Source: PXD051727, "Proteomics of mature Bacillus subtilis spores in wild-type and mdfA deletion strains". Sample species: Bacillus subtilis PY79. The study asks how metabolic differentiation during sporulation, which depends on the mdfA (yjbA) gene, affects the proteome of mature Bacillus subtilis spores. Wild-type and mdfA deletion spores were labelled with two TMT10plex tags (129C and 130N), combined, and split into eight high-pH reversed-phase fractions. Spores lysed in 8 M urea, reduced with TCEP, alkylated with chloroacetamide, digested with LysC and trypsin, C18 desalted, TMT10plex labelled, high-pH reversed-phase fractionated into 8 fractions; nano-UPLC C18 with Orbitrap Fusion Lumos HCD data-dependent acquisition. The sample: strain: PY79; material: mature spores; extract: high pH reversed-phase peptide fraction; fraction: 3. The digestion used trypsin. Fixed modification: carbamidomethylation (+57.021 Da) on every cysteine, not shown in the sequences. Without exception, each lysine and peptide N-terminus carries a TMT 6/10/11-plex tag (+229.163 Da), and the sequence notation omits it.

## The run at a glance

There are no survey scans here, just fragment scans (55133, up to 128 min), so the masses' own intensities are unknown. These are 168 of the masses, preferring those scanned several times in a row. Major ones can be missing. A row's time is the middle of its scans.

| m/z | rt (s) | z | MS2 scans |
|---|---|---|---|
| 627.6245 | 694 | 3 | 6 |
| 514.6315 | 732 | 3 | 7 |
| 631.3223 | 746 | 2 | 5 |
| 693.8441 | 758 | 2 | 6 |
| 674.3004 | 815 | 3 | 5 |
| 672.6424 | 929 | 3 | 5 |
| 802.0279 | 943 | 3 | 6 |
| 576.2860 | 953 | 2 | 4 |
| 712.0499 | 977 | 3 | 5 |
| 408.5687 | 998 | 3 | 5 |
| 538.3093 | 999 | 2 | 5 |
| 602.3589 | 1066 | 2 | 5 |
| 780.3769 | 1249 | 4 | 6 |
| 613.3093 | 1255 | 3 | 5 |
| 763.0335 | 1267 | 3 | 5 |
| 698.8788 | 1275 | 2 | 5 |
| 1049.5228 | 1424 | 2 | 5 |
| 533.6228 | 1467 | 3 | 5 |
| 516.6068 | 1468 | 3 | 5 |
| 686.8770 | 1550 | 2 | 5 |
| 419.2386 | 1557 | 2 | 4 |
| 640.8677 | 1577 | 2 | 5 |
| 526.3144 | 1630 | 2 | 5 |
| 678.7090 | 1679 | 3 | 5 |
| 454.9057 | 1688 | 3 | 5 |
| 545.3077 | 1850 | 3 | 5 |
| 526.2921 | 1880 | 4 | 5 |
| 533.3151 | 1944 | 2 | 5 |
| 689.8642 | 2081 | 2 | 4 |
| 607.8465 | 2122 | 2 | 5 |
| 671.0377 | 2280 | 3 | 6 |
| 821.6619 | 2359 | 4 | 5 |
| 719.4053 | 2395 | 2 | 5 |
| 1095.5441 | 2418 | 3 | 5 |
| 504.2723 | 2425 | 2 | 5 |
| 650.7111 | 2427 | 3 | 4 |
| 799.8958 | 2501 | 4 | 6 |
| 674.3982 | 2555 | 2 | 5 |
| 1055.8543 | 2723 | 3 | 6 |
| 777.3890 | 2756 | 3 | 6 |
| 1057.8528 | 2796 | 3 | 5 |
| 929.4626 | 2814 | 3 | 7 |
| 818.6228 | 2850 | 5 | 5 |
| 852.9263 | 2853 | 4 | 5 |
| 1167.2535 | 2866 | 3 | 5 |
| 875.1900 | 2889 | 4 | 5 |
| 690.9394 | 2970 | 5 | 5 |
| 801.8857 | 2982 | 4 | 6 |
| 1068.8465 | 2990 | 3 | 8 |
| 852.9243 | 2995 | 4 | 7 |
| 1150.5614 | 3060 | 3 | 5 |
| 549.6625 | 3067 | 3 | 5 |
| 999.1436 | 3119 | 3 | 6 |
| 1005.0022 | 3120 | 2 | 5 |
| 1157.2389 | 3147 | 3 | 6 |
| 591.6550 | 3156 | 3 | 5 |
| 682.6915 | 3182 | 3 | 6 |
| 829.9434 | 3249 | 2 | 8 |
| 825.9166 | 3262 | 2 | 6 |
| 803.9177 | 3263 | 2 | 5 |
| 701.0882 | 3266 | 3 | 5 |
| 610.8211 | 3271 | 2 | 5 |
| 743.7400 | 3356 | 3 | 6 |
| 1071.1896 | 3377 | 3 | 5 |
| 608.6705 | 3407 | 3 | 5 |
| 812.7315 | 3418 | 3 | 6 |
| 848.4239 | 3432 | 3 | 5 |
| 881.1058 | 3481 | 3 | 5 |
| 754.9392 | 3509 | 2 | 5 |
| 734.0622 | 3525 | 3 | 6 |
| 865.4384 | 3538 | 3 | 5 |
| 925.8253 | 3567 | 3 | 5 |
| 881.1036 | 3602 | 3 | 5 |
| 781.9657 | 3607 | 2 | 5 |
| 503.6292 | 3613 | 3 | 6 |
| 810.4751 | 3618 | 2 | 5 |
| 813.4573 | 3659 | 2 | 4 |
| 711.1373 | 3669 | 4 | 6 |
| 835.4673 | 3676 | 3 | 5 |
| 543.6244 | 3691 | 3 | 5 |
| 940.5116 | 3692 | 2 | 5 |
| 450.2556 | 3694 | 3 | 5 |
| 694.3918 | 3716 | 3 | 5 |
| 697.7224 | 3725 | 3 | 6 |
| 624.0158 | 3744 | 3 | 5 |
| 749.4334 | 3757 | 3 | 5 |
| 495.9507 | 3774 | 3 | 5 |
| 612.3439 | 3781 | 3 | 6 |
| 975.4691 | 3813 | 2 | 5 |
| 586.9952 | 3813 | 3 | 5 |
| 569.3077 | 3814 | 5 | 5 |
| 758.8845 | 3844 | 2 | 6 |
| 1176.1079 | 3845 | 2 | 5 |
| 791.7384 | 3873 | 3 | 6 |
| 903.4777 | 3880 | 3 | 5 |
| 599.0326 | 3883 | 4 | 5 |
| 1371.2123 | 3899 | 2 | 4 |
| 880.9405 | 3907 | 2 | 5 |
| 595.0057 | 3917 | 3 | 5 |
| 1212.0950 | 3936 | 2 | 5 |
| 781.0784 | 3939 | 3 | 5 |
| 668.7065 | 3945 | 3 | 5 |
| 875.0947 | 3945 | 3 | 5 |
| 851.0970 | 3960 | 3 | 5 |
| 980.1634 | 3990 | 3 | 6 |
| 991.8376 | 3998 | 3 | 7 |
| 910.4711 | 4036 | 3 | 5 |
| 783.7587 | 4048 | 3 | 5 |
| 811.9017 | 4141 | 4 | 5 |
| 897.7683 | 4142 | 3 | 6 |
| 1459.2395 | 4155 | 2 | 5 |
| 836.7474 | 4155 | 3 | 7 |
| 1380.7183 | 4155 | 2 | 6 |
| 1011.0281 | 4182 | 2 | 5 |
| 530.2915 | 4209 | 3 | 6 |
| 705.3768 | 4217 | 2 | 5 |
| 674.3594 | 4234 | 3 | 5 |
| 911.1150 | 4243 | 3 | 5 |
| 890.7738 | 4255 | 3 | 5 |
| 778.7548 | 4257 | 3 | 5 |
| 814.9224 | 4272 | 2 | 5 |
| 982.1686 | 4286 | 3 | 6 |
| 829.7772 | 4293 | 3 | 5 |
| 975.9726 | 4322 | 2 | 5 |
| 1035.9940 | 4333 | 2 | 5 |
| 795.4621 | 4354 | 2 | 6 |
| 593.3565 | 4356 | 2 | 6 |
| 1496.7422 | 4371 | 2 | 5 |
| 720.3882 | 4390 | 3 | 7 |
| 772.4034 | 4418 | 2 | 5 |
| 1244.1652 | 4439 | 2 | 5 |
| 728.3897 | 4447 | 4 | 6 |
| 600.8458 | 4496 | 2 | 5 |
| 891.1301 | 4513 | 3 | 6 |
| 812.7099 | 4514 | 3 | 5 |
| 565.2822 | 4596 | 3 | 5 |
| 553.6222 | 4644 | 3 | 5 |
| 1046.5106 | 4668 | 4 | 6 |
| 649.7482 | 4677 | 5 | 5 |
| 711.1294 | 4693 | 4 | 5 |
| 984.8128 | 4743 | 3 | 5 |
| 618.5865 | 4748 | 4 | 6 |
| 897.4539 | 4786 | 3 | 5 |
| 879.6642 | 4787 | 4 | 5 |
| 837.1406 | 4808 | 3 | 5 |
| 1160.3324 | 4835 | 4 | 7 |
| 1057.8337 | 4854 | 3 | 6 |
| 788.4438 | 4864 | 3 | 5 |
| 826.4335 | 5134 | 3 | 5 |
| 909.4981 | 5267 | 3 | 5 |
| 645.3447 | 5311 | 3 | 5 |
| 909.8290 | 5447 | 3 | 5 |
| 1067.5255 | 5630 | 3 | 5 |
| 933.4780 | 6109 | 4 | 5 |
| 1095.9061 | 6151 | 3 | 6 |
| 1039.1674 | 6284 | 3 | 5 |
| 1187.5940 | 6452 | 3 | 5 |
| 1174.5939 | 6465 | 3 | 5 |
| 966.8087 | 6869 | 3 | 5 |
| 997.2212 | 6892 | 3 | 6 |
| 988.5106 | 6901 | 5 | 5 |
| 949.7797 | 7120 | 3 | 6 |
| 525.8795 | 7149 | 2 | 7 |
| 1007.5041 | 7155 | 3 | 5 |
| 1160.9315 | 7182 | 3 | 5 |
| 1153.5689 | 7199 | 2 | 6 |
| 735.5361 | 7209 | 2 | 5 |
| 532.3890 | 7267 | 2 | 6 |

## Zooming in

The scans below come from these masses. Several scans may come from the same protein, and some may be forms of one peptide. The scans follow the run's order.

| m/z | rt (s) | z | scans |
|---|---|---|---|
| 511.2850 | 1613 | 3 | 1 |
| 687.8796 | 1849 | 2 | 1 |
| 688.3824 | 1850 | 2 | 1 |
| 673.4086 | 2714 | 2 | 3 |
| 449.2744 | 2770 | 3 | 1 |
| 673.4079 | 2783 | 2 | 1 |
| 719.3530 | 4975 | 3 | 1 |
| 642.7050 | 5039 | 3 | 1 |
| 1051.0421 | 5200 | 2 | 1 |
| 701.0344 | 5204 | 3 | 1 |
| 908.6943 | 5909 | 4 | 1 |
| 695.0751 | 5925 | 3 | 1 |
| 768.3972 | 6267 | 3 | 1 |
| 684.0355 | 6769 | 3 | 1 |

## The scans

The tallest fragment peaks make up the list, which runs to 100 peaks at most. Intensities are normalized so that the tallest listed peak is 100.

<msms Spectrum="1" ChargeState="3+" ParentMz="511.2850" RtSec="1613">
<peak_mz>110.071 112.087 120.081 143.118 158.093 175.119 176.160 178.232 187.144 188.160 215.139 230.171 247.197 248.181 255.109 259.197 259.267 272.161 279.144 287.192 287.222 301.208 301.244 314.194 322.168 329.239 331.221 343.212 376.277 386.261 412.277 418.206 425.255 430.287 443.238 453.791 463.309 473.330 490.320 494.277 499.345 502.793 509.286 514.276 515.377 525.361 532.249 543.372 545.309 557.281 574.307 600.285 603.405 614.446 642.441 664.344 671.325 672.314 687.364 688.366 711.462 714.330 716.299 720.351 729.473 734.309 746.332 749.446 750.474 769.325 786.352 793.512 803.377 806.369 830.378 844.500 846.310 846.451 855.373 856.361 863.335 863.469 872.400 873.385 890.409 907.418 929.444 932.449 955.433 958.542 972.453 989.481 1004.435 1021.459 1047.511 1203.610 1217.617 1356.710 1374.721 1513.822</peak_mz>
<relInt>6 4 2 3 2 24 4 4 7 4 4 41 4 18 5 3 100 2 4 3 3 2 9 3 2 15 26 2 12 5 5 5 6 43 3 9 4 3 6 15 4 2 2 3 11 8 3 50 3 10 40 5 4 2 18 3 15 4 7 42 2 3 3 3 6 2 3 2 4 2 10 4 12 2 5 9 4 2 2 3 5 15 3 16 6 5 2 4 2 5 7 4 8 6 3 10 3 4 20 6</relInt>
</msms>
Ranking:
1. VTIVSNN[Deamidated]NERR (probable)
2. VTIVSN[Deamidated]NNERR (unlikely)
Peak assignments (top candidate): {"y1": 175.119, "y2": 331.221, "y4": 574.307, "y6": 803.377, "y7": 890.409, "y8": 989.481, "y10": 1203.610, "b1": 329.239, "b2": 430.287, "b3": 543.372, "b4": 642.441, "b5": 729.473, "b7": 958.542, "y1-NH3": 158.093, "y2-NH3": 314.194, "y3-NH3": 443.238, "y4-NH3": 557.281, "y4-NH3++": 279.144, "y5-H2O": 671.325, "y5-NH3": 672.314, "y6-NH3": 786.352, "y7-H2O": 872.400, "y7-NH3": 873.385, "y8-NH3": 972.453, "b2-H2O": 412.277, "b3-H2O": 525.361, "b5-H2O": 711.462, "a1": 301.244, "a3": 515.377, "a4": 614.446, "TI-CO internal": 187.144, "TI internal": 215.139, "Imm-R-NH3": 112.087, "intact tag": 230.171}

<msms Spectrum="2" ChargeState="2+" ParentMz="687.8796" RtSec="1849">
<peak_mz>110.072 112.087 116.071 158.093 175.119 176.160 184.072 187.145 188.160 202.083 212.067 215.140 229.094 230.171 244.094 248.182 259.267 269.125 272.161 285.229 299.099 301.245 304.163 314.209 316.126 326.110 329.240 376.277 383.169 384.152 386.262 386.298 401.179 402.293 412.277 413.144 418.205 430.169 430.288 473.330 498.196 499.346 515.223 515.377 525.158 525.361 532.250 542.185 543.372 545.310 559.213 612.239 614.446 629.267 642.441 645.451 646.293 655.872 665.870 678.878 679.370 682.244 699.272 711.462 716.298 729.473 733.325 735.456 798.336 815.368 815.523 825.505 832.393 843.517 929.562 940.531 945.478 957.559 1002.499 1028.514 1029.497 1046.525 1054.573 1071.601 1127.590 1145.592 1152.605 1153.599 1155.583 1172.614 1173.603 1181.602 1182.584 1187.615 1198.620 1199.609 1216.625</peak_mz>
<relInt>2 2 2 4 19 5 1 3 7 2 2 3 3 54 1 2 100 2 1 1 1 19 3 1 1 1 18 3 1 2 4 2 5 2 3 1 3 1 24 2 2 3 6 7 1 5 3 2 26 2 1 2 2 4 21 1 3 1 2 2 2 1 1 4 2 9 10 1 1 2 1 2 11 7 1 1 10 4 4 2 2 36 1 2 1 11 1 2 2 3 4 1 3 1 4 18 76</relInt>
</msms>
Relative to scan 1, the neutral mass is about 157.09 Da lighter. Shared peaks include scan 1's b1, b2, b3, b4, b5 and y1. Shifted by that mass: that scan's y6 to 646.293 (y5 here), y7 to 733.325 (y6 here), y8 to 832.393 (y7 here), y10 to 1046.525 (y9 here).
Ranking:
1. VTIVSNNNER (confident)
Peak assignments: {"y1": 175.119, "y2": 304.163, "y3": 418.205, "y4": 532.250, "y5": 646.293, "y6": 733.325, "y7": 832.393, "y8": 945.478, "y9": 1046.525, "b1": 329.240, "b2": 430.288, "b3": 543.372, "b4": 642.441, "b5": 729.473, "b6": 843.517, "b7": 957.559, "b8": 1071.601, "y1-NH3": 158.093, "y3-NH3": 401.179, "y4-NH3": 515.223, "y5-NH3": 629.267, "y6-NH3": 716.298, "y7-NH3": 815.368, "y9-H2O": 1028.514, "y9-NH3": 1029.497, "b2-H2O": 412.277, "b3-H2O": 525.361, "b5-H2O": 711.462, "b6-H2O": 825.505, "b7-NH3": 940.531, "b8-NH3": 1054.573, "a1": 301.245, "a2": 402.293, "a3": 515.377, "a4": 614.446, "a6": 815.523, "a7": 929.562, "precursor-H2O++": 678.878, "precursor-NH3++": 679.370, "SN-H2O internal": 184.072, "TI-CO internal": 187.145, "SN internal": 202.083, "TI internal": 215.140, "NN internal": 229.094, "NE internal": 244.094, "TIV internal": 314.209, "SNN internal": 316.126, "SNNN internal": 430.169, "Imm-R-NH3": 112.087, "intact tag": 230.171}

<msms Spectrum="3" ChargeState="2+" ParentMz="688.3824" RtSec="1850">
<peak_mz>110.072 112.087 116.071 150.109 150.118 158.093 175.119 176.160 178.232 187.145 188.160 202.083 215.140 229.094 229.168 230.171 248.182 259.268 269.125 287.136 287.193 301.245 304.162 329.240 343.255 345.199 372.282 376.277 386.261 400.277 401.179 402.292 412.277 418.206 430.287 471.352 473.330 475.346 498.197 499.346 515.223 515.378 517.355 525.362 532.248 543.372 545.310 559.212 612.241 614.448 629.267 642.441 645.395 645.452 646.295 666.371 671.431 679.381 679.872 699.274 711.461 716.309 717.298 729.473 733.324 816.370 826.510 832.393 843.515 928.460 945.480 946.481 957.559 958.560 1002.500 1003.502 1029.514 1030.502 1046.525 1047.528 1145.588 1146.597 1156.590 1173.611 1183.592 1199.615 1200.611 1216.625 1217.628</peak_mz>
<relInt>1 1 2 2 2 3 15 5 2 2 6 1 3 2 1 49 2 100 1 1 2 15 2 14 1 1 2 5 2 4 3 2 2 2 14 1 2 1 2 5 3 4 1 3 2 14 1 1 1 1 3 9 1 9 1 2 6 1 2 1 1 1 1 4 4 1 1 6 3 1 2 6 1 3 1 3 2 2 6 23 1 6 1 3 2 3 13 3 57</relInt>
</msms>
Ranking:
1. VTIVSNNNER selected as M+1 (confident)
Peak assignments: {"y1": 175.119, "y2": 304.162, "y3": 418.206, "y4": 532.248, "y5": 646.295, "y6": 733.324, "y7": 832.393, "y8": 945.480, "y9": 1046.525, "b1": 329.240, "b2": 430.287, "b3": 543.372, "b4": 642.441, "b5": 729.473, "b6": 843.515, "b7": 957.559, "y1-NH3": 158.093, "y2-NH3": 287.136, "y3-NH3": 401.179, "y4-NH3": 515.223, "y5-NH3": 629.267, "b2-H2O": 412.277, "b3-H2O": 525.362, "b5-H2O": 711.461, "a1": 301.245, "a2": 402.292, "a3": 515.378, "a4": 614.448, "Imm-R-NH3": 112.087, "intact tag": 230.171, "y8 M+1": 946.481, "b7 M+1": 958.560, "y9 M+1": 1047.528}

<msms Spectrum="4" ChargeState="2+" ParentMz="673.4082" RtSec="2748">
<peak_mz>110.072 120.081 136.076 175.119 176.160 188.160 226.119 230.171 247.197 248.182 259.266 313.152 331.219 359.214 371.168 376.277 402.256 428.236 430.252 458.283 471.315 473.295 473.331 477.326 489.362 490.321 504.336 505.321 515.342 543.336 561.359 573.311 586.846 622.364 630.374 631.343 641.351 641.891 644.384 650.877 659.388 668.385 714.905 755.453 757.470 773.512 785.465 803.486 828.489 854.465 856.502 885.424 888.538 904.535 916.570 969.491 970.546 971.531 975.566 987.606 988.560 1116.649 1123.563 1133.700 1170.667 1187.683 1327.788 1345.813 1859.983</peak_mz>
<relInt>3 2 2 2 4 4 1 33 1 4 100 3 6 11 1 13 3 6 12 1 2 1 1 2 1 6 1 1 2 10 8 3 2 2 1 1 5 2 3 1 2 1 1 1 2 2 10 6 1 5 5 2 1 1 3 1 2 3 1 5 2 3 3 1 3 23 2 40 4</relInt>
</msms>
Ranking:
1. EAIEIANK (probable)
Peak assignments: {"y1": 376.277, "y2": 490.321, "y3": 561.359, "y5": 803.486, "y6": 916.570, "y7": 987.606, "b1": 359.214, "b2": 430.252, "b3": 543.336, "b5": 785.465, "b6": 856.502, "b7": 970.546, "y2-NH3": 473.295, "a1": 331.219, "a2": 402.256, "a3": 515.342, "a5": 757.470, "precursor": 1345.813, "intact tag": 230.171}
Probable co-eluting peptide: EVDGLVGAK (2+), giving b2 458.283, y3 504.336, b3 573.311, y6 773.512, y7 888.538

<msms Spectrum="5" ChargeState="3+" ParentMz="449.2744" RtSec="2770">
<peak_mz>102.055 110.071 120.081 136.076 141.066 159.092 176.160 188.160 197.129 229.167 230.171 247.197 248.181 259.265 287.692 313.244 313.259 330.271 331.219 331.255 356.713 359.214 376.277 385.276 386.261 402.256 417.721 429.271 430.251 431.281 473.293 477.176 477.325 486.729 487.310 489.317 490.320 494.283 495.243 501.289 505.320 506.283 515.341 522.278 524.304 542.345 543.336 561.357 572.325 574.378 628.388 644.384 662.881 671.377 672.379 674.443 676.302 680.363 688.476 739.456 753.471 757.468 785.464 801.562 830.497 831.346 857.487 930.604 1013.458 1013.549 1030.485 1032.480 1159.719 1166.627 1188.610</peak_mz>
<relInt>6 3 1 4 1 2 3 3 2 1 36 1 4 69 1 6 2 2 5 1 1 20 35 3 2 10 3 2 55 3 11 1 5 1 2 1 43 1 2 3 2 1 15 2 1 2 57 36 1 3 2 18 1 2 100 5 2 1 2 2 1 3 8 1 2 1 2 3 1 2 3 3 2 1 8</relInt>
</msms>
The same neutral mass as scan 4, in a different charge state and at about the same time. Shared peaks include that scan's b1, b2, b3, b5, y1, y2 and y3.
Ranking:
1. EAIEIANK (confident)
Peak assignments: {"y1": 376.277, "y2": 490.320, "y3": 561.357, "y4": 674.443, "b1": 359.214, "b2": 430.251, "b3": 543.336, "b4": 672.379, "b5": 785.464, "y2-NH3": 473.293, "a1": 331.219, "a2": 402.256, "a3": 515.341, "a4": 644.384, "a5": 757.468, "Imm-E": 102.055, "intact tag": 230.171}

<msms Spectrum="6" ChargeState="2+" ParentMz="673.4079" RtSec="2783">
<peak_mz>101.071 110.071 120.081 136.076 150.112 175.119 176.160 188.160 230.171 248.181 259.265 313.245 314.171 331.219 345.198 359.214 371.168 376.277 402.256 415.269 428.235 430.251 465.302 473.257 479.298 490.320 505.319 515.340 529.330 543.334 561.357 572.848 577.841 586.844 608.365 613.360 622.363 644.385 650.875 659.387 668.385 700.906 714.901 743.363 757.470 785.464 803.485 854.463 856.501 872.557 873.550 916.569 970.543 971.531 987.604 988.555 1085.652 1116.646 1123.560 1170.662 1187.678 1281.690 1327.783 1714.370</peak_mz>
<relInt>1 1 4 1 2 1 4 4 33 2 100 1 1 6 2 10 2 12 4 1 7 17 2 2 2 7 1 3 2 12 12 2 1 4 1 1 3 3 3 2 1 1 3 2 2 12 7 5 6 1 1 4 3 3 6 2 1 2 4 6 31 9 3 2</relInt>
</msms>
Same neutral mass as scan 5, in a different charge state and at about the same time. Recurring here: scan 5's b1, b2, b3, b5, y1, y2 and y3.
Ranking:
1. EAIEIANK (confident)
Peak assignments: {"y1": 376.277, "y2": 490.320, "y3": 561.357, "y5": 803.485, "y6": 916.569, "y7": 987.604, "b1": 359.214, "b2": 430.251, "b3": 543.334, "b5": 785.464, "b6": 856.501, "b7": 970.543, "a1": 331.219, "a2": 402.256, "a3": 515.340, "a5": 757.470, "AIE internal": 314.171, "intact tag": 230.171}

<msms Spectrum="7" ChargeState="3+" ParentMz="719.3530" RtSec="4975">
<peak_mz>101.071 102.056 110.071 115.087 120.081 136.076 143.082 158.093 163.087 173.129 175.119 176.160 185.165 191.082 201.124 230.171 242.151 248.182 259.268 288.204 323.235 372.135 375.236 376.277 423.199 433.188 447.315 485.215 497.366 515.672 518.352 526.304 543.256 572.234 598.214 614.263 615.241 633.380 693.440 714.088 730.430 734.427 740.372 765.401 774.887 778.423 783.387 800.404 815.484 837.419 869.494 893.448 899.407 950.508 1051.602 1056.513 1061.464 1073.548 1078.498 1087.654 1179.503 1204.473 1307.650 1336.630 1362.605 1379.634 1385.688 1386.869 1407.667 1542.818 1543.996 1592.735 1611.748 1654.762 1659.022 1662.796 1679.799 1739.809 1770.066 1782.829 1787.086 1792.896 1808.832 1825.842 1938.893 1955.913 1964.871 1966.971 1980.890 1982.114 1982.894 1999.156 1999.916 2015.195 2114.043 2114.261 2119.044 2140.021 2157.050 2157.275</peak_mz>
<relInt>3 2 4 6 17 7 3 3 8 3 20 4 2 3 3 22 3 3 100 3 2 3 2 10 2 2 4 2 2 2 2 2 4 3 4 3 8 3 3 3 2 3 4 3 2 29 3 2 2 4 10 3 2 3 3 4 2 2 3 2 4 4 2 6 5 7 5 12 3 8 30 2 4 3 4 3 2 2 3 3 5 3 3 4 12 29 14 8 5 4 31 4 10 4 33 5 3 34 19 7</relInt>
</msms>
Ranking: no reliable match

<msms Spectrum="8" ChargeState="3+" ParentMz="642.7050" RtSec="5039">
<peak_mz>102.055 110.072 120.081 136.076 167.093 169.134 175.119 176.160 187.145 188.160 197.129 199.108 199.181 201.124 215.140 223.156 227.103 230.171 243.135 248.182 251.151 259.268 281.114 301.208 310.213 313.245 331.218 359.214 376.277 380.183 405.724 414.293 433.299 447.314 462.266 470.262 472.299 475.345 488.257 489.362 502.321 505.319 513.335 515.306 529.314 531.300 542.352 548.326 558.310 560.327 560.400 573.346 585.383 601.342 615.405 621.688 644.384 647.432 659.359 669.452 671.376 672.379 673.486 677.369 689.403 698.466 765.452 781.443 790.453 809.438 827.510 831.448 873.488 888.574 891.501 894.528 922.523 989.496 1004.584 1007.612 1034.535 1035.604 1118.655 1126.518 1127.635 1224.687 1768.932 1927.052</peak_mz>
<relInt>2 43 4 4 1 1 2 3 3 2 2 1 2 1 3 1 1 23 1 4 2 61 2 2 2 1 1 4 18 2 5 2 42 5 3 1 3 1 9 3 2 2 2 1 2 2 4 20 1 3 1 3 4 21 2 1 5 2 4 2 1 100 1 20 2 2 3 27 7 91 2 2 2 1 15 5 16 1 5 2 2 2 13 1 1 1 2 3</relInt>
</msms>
Ranking:
1. EELAHLITIEN[Deamidated]GK (confident)
Peak assignments: {"y1": 376.277, "y2": 433.299, "y3": 548.326, "y4": 677.369, "y5": 790.453, "y6": 891.501, "y7": 1004.584, "b1": 359.214, "b2": 488.257, "b3": 601.342, "b4": 672.379, "b5": 809.438, "b6": 922.523, "b7": 1035.604, "y3-NH3": 531.300, "y4-H2O": 659.359, "y6-H2O": 873.488, "b8-H2O": 1118.655, "a1": 331.218, "a3": 573.346, "a4": 644.384, "a5": 781.443, "a6": 894.528, "a7": 1007.612, "IT-CO internal": 187.145, "IT-H2O internal": 197.129, "IT internal": 215.140, "HL-CO internal": 223.156, "EL internal": 243.135, "HL internal": 251.151, "Imm-E": 102.055, "Imm-H": 110.072, "intact tag": 230.171}

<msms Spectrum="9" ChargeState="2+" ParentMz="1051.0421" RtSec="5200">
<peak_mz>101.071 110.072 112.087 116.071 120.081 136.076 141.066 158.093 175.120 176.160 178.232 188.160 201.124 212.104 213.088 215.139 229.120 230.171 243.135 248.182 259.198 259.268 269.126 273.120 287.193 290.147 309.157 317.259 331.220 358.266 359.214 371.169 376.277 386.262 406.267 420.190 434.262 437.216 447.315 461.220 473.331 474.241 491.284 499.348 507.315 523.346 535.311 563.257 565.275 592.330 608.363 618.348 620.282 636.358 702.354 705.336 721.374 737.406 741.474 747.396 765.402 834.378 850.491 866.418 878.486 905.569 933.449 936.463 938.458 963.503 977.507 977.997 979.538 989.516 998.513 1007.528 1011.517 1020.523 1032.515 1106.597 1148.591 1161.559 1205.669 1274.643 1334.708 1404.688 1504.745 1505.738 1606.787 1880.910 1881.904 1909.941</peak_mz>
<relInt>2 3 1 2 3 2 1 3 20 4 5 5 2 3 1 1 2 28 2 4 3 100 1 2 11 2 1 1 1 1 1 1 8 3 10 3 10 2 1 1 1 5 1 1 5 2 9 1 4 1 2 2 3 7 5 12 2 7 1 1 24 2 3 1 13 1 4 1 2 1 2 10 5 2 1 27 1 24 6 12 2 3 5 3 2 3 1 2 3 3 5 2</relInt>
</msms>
Ranking:
1. EDIDYAAQTAAEAFK (probable)
Peak assignments: {"y1": 376.277, "y2": 523.346, "b1": 359.214, "b2": 474.241, "b4": 702.354, "b6": 936.463, "y1-H2O": 358.266, "a1": 331.220, "Imm-Q": 101.071, "Imm-F": 120.081, "Imm-Y": 136.076, "intact tag": 230.171}

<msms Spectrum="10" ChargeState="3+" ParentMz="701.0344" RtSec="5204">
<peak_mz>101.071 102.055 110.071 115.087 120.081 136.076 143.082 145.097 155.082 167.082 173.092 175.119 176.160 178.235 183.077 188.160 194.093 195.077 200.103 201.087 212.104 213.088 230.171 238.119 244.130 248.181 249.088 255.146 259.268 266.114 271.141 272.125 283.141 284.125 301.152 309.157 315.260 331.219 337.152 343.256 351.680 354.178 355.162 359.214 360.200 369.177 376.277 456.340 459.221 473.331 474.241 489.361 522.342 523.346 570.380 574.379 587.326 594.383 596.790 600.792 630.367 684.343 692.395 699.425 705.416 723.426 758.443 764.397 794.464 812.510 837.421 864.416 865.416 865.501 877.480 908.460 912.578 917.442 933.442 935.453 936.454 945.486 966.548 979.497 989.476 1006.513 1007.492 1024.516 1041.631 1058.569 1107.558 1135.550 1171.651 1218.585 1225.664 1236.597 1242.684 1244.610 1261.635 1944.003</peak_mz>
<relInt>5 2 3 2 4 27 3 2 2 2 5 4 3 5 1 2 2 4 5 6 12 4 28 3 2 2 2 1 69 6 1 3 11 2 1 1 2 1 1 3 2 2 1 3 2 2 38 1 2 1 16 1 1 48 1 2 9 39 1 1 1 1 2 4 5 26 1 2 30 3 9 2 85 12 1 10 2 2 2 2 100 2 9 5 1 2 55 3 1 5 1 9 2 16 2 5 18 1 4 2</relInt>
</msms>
The same neutral mass as scan 9, at another charge and at about the same time. Recurring here: scan 9's b1, b2, b6, y1 and y2.
Ranking:
1. EDIDYAAQTAAEAFK (confident)
Peak assignments: {"y1": 376.277, "y2": 523.346, "y3": 594.383, "y4": 723.426, "y5": 794.464, "y6": 865.501, "y7": 966.548, "b1": 359.214, "b2": 474.241, "b3": 587.326, "b5": 865.416, "b6": 936.454, "b7": 1007.492, "b8": 1135.550, "b9": 1236.597, "y4-H2O": 705.416, "b4-H2O": 684.343, "b7-H2O": 989.476, "b9-H2O": 1218.585, "a1": 331.219, "a5": 837.421, "a6": 908.460, "a7": 979.497, "a8": 1107.558, "AA-CO internal": 115.087, "AA internal": 143.082, "TA-CO internal": 145.097, "TA-H2O internal": 155.082, "TA internal": 173.092, "AE-H2O internal": 183.077, "AQ internal": 200.103, "AE internal": 201.087, "TAA internal": 244.130, "AAQ internal": 271.141, "AAE internal": 272.125, "AQT-H2O internal": 283.141, "AQT internal": 301.152, "Imm-Q": 101.071, "Imm-E": 102.055, "Imm-F": 120.081, "Imm-Y": 136.076, "intact tag": 230.171}

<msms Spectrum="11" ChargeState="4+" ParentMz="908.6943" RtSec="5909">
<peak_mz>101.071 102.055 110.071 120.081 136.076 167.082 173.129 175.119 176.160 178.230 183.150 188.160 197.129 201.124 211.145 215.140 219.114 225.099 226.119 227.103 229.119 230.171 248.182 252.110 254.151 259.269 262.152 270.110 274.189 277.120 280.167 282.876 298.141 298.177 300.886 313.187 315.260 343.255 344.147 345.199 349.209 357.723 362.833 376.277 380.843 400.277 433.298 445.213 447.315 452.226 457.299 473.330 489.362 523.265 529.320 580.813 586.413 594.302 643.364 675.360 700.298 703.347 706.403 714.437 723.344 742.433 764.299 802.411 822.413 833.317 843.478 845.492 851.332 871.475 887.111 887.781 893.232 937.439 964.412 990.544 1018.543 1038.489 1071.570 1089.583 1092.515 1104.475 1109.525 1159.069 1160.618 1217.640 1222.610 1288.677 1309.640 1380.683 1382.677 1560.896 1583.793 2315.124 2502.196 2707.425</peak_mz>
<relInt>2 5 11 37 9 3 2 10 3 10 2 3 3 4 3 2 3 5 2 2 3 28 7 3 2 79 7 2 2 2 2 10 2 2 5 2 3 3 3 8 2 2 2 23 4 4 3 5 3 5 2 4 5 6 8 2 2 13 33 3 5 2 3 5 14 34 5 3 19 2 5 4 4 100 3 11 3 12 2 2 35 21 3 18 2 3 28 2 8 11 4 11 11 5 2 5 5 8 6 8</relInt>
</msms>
Ranking:
1. GIENVEFAAGAPSLM[Oxidation]M[Oxidation]GDSLASIATDVEAANYR (confident)
Peak assignments: {"y1": 175.119, "y3": 452.226, "y4": 523.265, "y5": 594.302, "y6": 723.344, "y7": 822.413, "y8": 937.439, "y9": 1038.489, "y10": 1109.525, "y11": 1222.610, "y12": 1309.640, "y13": 1380.683, "b2": 400.277, "b3": 529.320, "b4": 643.364, "b5": 742.433, "b6": 871.475, "b7": 1018.543, "b8": 1089.583, "b9": 1160.618, "b10": 1217.640, "b11": 1288.677, "b8-H2O": 1071.570, "a5": 714.437, "a6": 843.478, "a7": 990.544, "SL-CO internal": 173.129, "SL internal": 201.124, "FA internal": 219.114, "GAP internal": 226.119, "VE internal": 229.119, "EF internal": 277.120, "PSL-H2O internal": 280.167, "PSL internal": 298.177, "DVE internal": 344.147, "PSLM[Oxidation] internal": 445.213, "Imm-E": 102.055, "Imm-F": 120.081, "Imm-Y": 136.076, "intact tag": 230.171}

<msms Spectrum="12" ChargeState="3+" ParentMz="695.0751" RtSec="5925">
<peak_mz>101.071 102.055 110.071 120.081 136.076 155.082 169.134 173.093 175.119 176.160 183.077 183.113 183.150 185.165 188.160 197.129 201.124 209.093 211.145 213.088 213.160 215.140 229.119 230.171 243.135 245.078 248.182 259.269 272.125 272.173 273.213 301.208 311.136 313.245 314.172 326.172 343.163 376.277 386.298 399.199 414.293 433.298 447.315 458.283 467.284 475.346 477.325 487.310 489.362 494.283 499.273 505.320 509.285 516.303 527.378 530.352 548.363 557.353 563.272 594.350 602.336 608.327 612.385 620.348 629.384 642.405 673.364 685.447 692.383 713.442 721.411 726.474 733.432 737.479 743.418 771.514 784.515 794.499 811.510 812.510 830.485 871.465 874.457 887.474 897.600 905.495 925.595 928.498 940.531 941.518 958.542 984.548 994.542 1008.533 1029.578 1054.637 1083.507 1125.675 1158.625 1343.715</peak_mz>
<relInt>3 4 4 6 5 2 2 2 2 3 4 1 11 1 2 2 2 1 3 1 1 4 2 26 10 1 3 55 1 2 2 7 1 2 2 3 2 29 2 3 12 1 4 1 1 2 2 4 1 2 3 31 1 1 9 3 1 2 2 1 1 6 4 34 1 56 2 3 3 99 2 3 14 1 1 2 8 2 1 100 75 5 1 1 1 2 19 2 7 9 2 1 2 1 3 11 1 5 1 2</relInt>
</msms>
Ranking:
1. AIIDAVLEAQPIDEK (confident)
Peak assignments: {"y1": 376.277, "y2": 505.320, "y3": 620.348, "y4": 733.432, "y5": 830.485, "y6": 958.542, "y7": 1029.578, "y8": 1158.625, "y11++": 721.411, "b1": 301.208, "b2": 414.293, "b3": 527.378, "b4": 642.405, "b5": 713.442, "b6": 812.510, "b7": 925.595, "b8": 1054.637, "b9": 1125.675, "y2-H2O": 487.310, "y3-H2O": 602.336, "y6-H2O": 940.531, "y6-NH3": 941.518, "b6-H2O": 794.499, "a1": 273.213, "a2": 386.298, "a5": 685.447, "a6": 784.515, "a7": 897.600, "PI-CO internal": 183.150, "VL-CO internal": 185.165, "ID-CO internal": 201.124, "PI internal": 211.145, "VL internal": 213.160, "LE-CO internal": 215.140, "ID internal": 229.119, "LE internal": 243.135, "DE internal": 245.078, "LEA internal": 314.172, "PID internal": 326.172, "Imm-Q": 101.071, "Imm-E": 102.055, "intact tag": 230.171}

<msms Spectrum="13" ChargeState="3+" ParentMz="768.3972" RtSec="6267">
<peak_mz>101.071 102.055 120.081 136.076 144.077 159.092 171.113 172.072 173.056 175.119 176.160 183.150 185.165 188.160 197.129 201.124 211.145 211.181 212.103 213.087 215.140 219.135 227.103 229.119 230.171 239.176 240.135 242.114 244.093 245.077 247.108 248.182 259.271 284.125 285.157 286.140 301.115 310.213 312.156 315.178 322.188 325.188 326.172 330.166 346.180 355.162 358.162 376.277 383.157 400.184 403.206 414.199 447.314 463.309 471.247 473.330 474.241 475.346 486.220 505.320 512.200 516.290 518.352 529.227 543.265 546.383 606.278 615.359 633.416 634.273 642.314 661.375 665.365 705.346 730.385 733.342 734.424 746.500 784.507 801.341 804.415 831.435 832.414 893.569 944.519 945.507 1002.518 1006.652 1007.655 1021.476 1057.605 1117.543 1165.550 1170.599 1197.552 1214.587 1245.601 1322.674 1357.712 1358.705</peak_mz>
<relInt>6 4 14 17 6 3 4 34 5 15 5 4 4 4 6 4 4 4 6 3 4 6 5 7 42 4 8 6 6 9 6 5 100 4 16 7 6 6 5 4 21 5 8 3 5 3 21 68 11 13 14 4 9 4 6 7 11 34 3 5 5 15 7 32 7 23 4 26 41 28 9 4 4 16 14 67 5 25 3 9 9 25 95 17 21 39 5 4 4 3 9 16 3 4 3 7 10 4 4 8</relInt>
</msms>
Ranking:
1. EDCVVIGDQLLTDVLGGNR selected as M+1 (probable)
Peak assignments: {"y1": 175.119, "y3": 346.180, "y4": 403.206, "y5": 516.290, "y6": 615.359, "y7": 730.385, "y8": 831.435, "y9": 944.519, "y10": 1057.605, "y13": 1357.712, "b2": 474.241, "b3": 634.273, "b4": 733.342, "b5": 832.414, "b7": 1002.518, "b8": 1117.543, "b9": 1245.601, "a3": 606.278, "a4": 705.346, "a5": 804.415, "IGD internal": 286.140, "GDQ internal": 301.115, "LTD-H2O internal": 312.156, "LTD internal": 330.166, "IGDQ internal": 414.199, "Imm-Q": 101.071, "Imm-E": 102.055, "intact tag": 230.171, "y13 M+1": 1358.705}

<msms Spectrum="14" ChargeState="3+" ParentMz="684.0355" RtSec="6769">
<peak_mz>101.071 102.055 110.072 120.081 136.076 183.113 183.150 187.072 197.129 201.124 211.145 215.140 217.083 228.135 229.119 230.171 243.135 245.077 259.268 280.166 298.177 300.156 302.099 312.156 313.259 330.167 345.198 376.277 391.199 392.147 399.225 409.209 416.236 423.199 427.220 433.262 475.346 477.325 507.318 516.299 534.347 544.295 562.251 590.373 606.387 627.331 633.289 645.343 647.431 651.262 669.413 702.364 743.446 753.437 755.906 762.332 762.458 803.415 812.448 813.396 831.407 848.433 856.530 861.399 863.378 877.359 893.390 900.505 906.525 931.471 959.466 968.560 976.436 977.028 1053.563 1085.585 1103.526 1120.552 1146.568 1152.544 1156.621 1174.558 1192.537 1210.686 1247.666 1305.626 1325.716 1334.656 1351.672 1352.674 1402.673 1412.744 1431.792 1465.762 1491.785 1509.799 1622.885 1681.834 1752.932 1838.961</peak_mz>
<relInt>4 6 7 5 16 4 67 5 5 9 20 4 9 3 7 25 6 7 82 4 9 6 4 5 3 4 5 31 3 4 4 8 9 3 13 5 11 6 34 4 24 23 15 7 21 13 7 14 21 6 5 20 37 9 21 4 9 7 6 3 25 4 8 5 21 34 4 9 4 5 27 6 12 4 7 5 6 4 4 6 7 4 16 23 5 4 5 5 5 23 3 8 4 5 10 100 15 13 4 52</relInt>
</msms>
Ranking: none found

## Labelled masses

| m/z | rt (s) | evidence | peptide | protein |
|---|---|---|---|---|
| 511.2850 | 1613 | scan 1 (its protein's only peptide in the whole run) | VTIVSNN[Deamidated]NERR (site uncertain) | yqeG (rests on one peptide) |
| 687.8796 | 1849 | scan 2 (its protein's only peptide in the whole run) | VTIVSNNNER | yqeG (rests on one peptide) |
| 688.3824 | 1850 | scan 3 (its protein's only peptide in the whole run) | VTIVSNNNER selected as M+1 | yqeG (rests on one peptide) |
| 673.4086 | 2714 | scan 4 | EAIEIANK | iolA |
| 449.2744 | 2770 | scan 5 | EAIEIANK | iolA |
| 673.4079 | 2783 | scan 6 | EAIEIANK | iolA |
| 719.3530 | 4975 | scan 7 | unassigned | - |
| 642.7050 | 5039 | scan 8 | EELAHLITIEN[Deamidated]GK | iolA |
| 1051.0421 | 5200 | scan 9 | EDIDYAAQTAAEAFK | iolA |
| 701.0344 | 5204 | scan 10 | EDIDYAAQTAAEAFK | iolA |
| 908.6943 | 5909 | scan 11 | GIENVEFAAGAPSLM[Oxidation]M[Oxidation]GDSLASIATDVEAANYR | iolA |
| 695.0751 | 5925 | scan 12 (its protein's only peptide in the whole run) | AIIDAVLEAQPIDEK | mtnW (rests on one peptide) |
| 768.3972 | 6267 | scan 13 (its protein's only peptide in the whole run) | EDCVVIGDQLLTDVLGGNR selected as M+1 | yqeG (rests on one peptide) |
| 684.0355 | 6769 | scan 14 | unassigned | - |

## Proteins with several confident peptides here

- Scans 1, 2, 3 and 13: 3 peptides of Probable phosphatase YqeG (yqeG, P54452). These scans cover residues 65-75 and 111-129 of its 172 residues.
- Scans 4, 5, 6, 8, 9, 10 and 11: 4 peptides of Malonate-semialdehyde dehydrogenase (iolA, P42412). These scans cover residues 44-58, 84-96, 108-140 and 398-405 of its 487 residues.